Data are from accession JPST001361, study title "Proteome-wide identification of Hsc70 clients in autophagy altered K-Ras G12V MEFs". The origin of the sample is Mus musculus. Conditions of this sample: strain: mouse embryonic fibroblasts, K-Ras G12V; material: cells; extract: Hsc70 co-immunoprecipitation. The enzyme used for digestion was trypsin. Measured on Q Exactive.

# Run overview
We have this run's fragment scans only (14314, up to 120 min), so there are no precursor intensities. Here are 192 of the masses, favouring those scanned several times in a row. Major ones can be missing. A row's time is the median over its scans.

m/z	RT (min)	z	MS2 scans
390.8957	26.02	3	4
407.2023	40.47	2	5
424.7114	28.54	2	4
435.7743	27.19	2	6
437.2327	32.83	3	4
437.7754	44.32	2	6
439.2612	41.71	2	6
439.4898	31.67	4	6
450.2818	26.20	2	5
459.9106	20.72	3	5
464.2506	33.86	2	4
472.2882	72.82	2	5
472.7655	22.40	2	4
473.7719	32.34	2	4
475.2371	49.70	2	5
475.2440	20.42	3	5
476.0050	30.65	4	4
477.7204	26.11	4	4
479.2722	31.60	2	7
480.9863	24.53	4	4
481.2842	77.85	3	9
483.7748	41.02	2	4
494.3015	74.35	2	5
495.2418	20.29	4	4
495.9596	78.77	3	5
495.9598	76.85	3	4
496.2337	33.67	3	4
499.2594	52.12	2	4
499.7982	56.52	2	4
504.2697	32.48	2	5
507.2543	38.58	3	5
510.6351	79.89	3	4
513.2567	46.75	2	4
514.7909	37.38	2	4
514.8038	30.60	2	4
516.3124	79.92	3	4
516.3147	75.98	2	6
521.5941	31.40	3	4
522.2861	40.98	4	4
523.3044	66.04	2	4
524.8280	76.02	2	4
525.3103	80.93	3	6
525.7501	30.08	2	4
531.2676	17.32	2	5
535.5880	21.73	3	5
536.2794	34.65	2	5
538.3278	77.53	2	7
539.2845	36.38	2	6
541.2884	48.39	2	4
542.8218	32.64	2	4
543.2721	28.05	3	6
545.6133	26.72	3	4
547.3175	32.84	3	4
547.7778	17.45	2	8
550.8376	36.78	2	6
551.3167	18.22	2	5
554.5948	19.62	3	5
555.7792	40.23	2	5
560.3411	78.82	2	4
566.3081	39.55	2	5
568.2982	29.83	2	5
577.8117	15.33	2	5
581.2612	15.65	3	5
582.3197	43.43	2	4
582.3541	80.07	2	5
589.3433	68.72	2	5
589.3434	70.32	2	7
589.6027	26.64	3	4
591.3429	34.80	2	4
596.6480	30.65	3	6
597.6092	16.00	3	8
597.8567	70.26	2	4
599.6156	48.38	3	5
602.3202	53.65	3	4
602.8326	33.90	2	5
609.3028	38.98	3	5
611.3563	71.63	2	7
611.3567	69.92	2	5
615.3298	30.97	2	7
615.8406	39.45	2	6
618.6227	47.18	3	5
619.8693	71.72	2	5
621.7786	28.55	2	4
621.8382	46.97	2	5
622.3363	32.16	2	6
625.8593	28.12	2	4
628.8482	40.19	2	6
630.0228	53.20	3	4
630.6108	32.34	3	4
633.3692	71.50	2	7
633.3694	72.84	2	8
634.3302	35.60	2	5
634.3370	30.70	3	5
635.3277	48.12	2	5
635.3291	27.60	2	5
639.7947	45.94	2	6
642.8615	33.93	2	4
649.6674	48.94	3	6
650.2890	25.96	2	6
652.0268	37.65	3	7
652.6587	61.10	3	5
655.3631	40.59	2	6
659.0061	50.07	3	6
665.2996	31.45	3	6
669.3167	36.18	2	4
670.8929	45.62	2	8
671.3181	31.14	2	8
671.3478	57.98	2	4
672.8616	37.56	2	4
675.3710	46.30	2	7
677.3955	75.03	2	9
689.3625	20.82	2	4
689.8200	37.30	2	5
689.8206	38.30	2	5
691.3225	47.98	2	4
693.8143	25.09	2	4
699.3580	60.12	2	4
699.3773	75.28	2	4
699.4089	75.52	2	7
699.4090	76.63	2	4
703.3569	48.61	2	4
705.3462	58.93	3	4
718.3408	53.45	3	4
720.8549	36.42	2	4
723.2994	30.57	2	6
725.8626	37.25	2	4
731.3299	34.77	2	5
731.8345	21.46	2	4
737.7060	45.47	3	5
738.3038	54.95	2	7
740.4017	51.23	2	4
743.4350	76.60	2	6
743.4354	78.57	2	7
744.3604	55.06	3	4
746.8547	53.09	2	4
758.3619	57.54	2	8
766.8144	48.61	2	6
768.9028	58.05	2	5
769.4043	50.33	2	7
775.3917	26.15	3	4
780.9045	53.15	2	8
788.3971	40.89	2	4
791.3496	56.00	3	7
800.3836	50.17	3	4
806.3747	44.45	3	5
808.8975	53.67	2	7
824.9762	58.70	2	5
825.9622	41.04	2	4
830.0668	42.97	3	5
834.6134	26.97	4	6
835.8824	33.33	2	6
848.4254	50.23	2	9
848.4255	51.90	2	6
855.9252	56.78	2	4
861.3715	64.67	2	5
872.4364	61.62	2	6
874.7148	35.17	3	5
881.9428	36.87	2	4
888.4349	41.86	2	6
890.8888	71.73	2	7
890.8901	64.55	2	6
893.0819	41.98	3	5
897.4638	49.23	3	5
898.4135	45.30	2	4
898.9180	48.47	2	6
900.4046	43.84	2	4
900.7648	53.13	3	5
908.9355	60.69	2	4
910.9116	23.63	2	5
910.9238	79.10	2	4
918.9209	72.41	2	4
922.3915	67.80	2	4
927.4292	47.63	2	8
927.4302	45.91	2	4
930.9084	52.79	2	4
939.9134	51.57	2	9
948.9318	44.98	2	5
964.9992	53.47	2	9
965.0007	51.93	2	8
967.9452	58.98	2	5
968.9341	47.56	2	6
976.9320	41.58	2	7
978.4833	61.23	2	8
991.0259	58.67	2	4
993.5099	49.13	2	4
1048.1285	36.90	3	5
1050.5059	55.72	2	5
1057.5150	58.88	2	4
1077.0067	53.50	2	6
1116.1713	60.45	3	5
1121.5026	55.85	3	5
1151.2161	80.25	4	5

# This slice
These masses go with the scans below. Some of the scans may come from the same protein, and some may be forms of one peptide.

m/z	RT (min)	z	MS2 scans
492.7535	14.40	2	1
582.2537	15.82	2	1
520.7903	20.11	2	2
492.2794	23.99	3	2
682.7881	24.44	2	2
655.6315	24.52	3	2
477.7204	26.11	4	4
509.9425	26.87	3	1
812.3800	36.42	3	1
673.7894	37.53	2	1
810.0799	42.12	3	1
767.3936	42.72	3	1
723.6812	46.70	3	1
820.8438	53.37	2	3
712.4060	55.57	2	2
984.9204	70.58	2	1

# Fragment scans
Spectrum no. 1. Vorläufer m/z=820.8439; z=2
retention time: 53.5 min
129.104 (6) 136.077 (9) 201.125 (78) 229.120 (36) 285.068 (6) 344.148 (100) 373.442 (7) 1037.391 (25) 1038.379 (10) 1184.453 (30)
Possible identities:
- DIDLFGSDEEEEDK (prob. 90%)
What each peak is: 1037.391: y9, 1184.453: y10, 229.120: b2, 344.148: b3, 129.104: y1-H2O, 201.125: a2

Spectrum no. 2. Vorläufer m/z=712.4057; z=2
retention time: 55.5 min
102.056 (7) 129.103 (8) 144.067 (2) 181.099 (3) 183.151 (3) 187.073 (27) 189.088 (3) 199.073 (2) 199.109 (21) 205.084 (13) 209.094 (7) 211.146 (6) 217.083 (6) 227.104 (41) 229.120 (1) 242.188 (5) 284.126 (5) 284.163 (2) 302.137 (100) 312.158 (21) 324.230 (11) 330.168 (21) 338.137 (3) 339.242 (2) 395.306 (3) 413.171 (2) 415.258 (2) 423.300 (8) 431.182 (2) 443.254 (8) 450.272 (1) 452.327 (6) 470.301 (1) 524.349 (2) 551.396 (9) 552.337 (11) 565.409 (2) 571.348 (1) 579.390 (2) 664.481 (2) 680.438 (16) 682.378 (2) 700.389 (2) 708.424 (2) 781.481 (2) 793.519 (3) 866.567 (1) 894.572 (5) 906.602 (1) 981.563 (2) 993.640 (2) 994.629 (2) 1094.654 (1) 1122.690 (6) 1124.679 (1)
Possible identities:
- TDLKLPPANWLR (prob. 65%)
- TDLLKPPANWLR (prob. 25%)
Two adjacent residues could be the other way round.
What each peak is under the best match: 1094.654: y9, 217.083: b2, 330.168: b3, 571.348: b5, 199.073: b2-H2O, 312.158: b3-H2O, 189.088: a2

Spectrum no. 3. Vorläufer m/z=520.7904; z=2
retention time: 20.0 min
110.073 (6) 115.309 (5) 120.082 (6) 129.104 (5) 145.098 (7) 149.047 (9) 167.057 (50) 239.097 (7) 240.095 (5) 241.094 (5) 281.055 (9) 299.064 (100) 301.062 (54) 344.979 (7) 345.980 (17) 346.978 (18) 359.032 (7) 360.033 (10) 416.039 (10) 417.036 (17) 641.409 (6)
Possible identities: not identified

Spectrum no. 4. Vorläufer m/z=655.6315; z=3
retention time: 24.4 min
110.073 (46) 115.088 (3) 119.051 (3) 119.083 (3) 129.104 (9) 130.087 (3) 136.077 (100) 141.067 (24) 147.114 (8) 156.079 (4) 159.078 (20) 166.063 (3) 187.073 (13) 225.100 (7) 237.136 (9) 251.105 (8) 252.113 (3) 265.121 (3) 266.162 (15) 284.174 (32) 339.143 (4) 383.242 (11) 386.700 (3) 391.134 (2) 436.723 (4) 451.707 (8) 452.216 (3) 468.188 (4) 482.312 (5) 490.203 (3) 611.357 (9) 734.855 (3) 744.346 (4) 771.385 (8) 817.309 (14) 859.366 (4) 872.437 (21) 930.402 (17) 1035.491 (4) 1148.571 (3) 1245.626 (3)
Possible identities:
- ADYESHNLYTC[+57.0215]EVVHK (prob. 99%)
What each peak is: 147.114: y1, 284.174: y2, 383.242: y3, 482.312: y4, 611.357: y5, 771.385: y6, 872.437: y7, 436.723: y7^2, 1035.491: y8, 1148.571: y9, 187.073: b2, 817.309: b7, 930.402: b8, 129.104: y1-H2O, 130.087: y1-NH3, 266.162: y2-H2O, 734.855: y12-H2O^2, 159.078: a2, 225.100: int(SH), 237.136: int(VH), 252.113: int(HN), 265.121: int(YT), 339.143: int(SHN), 391.134: int(TC[+57.0215]E), 468.188: int(ESHN), 490.203: int(TC[+57.0215]EV), 110.073: imm H, 136.077: imm Y

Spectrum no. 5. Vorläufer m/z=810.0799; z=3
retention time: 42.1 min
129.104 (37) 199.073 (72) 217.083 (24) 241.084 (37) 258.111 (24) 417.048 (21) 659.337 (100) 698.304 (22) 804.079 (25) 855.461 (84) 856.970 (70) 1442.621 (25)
Possible identities:
- QEESEIPASVFVKEPVPSAAEGK (prob. 60%)
What each peak is: 659.337: y7, 855.461: y9, 856.970: y17^2, 258.111: b2, 129.104: y1-H2O, 241.084: b2-NH3, 698.304: b6-H2O, 804.079: prec-H2O^3, 199.073: int(ES-H2O), 217.083: int(ES)

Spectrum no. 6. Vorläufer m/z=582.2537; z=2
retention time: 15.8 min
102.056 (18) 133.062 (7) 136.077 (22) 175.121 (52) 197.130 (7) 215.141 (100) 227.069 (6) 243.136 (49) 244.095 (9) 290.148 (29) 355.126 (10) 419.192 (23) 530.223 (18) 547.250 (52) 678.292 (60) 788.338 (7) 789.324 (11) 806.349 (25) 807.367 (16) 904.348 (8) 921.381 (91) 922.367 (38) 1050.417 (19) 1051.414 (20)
Possible identities:
- LEDQMQEDR (prob. 99%)
What each peak is: 175.121: y1, 290.148: y2, 419.192: y3, 547.250: y4, 678.292: y5, 806.349: y6, 921.381: y7, 1050.417: y8, 243.136: b2, 530.223: y4-NH3, 788.338: y6-H2O, 789.324: y6-NH3, 904.348: y7-NH3, 215.141: a2, 244.095: int(DQ), 102.056: imm E, 1051.414: y8+i

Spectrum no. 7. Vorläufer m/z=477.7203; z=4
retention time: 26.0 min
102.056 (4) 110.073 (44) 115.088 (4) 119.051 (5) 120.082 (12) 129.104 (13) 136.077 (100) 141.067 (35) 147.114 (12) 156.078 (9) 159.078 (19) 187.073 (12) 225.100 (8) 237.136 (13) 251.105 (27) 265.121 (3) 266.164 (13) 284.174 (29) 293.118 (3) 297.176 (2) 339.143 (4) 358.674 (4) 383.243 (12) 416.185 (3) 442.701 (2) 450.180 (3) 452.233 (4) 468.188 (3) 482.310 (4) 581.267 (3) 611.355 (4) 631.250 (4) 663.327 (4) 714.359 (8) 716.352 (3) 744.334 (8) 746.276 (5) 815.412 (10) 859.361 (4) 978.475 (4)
Compared with scan 4, the neutral mass is about 57.02 Da lighter. Shared peaks include that scan's b2, y1, y2, y3, y4 and y5. Moved by the same mass: that scan's y6 to 714.359, y7 to 815.412, y8 to 978.475.
Possible identities:
- ADYESHNLYTCEVVHK (prob. 99%)
What each peak is: 147.114: y1, 284.174: y2, 383.243: y3, 482.310: y4, 611.355: y5, 714.359: y6, 815.412: y7, 978.475: y8, 187.073: b2, 129.104: y1-H2O, 266.164: y2-H2O, 297.176: y5-H2O^2, 663.327: y11-NH3^2, 159.078: a2, 225.100: int(SH), 237.136: int(VH), 265.121: int(YT), 293.118: int(YE), 339.143: int(SHN), 468.188: int(ESHN), 102.056: imm E, 110.073: imm H, 136.077: imm Y

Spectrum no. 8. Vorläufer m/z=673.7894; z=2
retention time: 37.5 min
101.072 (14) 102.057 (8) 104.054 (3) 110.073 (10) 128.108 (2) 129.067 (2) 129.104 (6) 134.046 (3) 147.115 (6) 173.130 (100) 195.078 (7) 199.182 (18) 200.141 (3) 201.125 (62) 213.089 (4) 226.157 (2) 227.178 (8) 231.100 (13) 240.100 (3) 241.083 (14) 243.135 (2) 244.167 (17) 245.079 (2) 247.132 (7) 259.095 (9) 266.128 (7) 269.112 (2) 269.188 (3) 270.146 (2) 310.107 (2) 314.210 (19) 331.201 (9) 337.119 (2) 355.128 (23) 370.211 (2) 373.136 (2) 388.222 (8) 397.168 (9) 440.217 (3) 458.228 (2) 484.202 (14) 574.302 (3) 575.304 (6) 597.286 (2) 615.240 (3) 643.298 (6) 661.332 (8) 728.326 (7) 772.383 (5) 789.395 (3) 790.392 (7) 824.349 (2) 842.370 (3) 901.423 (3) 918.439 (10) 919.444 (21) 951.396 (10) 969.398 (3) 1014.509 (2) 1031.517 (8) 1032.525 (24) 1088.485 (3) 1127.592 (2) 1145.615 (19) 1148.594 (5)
Possible identities:
- EENLSMHQMLD (prob. 99%)
What each peak is: 134.046: y1, 247.132: y2, 643.298: y5, 1088.485: y9, 259.095: b2, 373.136: b3, 969.398: b8, 241.083: b2-H2O, 355.128: b3-H2O, 951.396: b8-H2O, 102.057: a1, 231.100: a2, 101.072: imm Q, 104.054: imm M, 110.073: imm H

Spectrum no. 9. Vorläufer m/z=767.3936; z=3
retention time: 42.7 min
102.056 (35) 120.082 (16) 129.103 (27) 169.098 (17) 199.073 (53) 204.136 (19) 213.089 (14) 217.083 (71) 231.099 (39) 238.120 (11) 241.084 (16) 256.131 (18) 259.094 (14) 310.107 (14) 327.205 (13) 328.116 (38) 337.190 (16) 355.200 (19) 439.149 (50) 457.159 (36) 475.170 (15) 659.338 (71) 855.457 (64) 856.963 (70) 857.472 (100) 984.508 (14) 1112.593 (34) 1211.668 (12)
Possible identities:
- EESEIPASVFVKEPVPSAAEGK (prob. 90%)
What each peak is: 204.136: y2, 659.338: y7, 855.457: y9, 984.508: y10, 1112.593: y11, 1211.668: y12, 856.963: y17^2, 259.094: b2, 475.170: b4, 129.103: y1-H2O, 241.084: b2-H2O, 328.116: b3-H2O, 457.159: b4-H2O, 102.056: a1, 231.099: a2, 169.098: int(PA), 199.073: int(ES-H2O), 217.083: int(ES), 238.120: int(PAS-H2O), 256.131: int(PAS), 337.190: int(KEP-H2O), 355.200: int(KEP), 120.082: imm F, 857.472: y17^2+i

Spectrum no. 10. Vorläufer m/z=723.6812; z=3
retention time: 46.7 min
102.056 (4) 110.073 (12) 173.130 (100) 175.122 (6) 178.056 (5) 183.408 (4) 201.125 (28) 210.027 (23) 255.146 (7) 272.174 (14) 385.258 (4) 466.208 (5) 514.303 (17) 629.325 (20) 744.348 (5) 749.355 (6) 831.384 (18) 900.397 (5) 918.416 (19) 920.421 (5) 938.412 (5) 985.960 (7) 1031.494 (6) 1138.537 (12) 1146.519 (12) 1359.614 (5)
Possible identities:
- SLEETLHNVDLSSDDELPR (prob. 99%)
What each peak is: 175.122: y1, 272.174: y2, 385.258: y3, 514.303: y4, 629.325: y5, 744.348: y6, 831.384: y7, 918.416: y8, 1031.494: y9, 1146.519: y10, 1359.614: y12, 201.125: b2, 1138.537: b10, 255.146: y2-NH3, 900.397: y8-H2O, 173.130: a2, 466.208: int(HNVD), 102.056: imm E, 110.073: imm H

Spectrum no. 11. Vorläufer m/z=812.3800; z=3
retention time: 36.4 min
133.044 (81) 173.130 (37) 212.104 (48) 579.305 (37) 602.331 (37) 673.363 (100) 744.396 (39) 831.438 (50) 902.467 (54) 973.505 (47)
Possible identities:
- SVC[+57.0215]PGTSGFSSPNPSAASAAAQEVR (prob. 90%)
What each peak is: 602.331: y5, 673.363: y6, 744.396: y7, 831.438: y8, 902.467: y9, 973.505: y10, 579.305: y12^2, 212.104: int(PN), 133.044: imm C(cam)

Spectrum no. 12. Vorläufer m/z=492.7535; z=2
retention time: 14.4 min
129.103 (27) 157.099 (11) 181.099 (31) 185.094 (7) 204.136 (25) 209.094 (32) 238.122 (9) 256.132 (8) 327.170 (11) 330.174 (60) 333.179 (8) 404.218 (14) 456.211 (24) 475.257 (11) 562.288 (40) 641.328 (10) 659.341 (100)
Possible identities:
- EPVPSAAEGK (prob. 99%)
What each peak is: 204.136: y2, 333.179: y3, 404.218: y4, 475.257: y5, 562.288: y6, 659.341: y7, 330.174: y7^2, 129.103: y1-H2O, 641.328: y7-H2O, 209.094: b2-H2O, 157.099: int(PS-CO), 185.094: int(PS), 238.122: int(PSA-H2O), 256.132: int(PSA), 327.170: int(PSAA), 456.211: int(PSAAE)

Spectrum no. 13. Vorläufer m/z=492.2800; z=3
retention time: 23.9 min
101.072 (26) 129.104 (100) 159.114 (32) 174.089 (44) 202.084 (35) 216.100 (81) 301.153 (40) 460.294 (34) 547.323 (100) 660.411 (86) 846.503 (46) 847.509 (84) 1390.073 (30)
Possible identities:
- NSVSQISVLSGGKAK (prob. 90%)
What each peak is: 460.294: y5, 547.323: y6, 660.411: y7, 846.503: y9, 202.084: b2, 301.153: b3, 129.104: y1-H2O, 174.089: a2, 216.100: int(SQ), 101.072: imm Q

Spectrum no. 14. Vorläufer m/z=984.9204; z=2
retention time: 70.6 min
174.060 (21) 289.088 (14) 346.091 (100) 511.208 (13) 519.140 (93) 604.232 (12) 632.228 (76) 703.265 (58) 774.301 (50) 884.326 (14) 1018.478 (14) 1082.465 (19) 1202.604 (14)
Possible identities:
- [+42.0106]-MDDDIAALVVDNGSGM[+15.9949]C[+57.0215]K (prob. 99%)
What each peak is: 511.208: y4, 884.326: y8, 1082.465: y10, 174.060: b1, 289.088: b2, 519.140: b4, 632.228: b5, 703.265: b6, 774.301: b7, 604.232: a5, 346.091: int(DDD)

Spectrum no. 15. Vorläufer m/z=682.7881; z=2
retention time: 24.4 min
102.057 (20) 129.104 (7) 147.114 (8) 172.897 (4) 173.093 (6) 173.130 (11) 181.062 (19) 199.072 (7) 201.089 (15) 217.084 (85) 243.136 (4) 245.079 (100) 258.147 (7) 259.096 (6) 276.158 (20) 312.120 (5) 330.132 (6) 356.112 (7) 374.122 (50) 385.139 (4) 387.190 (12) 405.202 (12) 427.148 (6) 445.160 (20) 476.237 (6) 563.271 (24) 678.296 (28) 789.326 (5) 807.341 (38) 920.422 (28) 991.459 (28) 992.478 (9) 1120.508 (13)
Possible identities:
- DEEALEDSAEEK (prob. 99%)
What each peak is: 147.114: y1, 276.158: y2, 405.202: y3, 476.237: y4, 563.271: y5, 678.296: y6, 807.341: y7, 920.422: y8, 991.459: y9, 1120.508: y10, 245.079: b2, 374.122: b3, 445.160: b4, 129.104: y1-H2O, 258.147: y2-H2O, 387.190: y3-H2O, 789.326: y7-H2O, 356.112: b3-H2O, 427.148: b4-H2O, 217.084: a2, 173.093: int(EA-CO), 201.089: int(EA), 243.136: int(LE), 259.096: int(EE), 312.120: int(EEA-H2O), 330.132: int(EEA), 102.057: imm E

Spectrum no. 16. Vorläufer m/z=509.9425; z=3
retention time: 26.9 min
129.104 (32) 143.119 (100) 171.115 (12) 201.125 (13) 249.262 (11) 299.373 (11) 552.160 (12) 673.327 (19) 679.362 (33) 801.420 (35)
Possible identities:
- GIDLTQVKGTGPEGR (prob. 60%)
What each peak is: 673.327: y7, 801.420: y8, 679.362: y13^2, 171.115: b2, 143.119: a2

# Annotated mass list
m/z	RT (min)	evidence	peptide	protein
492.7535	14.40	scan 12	EPVPSAAEGK	Cavin2
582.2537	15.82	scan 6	LEDQMQEDR	Cavin2
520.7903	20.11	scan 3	unknown	-
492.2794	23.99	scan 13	NSVSQISVLSGGKAK	Arpc1b
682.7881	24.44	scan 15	DEEALEDSAEEK	Cavin2
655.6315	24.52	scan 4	ADYESHNLYTC[+57.0215]EVVHK	-
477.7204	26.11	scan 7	ADYESHNLYTCEVVHK	-
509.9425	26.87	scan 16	GIDLTQVKGTGPEGR (uncertain)	Dlat, if the peptide is right
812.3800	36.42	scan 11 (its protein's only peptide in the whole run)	SVC[+57.0215]PGTSGFSSPNPSAASAAAQEVR	Cul4b (rests on one peptide)
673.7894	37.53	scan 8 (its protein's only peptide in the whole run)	EENLSMHQMLD	Tpm1 (or a close relative) (rests on one peptide)
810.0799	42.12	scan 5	QEESEIPASVFVKEPVPSAAEGK (uncertain)	Cavin2, if the peptide is right
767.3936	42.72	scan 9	EESEIPASVFVKEPVPSAAEGK	Cavin2
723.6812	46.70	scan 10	SLEETLHNVDLSSDDELPR	Cavin2
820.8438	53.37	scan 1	DIDLFGSDEEEEDK	Eef1d
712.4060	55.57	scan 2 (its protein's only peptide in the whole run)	TDLKLPPANWLR (uncertain)	Edrf1, if the peptide is right (rests on one peptide)
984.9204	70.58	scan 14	[+42.0106]-MDDDIAALVVDNGSGM[+15.9949]C[+57.0215]K	Actb

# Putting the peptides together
- Scans 6, 9, 10, 12 and 15: 5 peptides of Caveolae-associated protein 2 (Cavin2, Q63918). These scans cover residues 162-183, 192-222 and 315-323 of its 418 residues. Scan 5 may belong here too.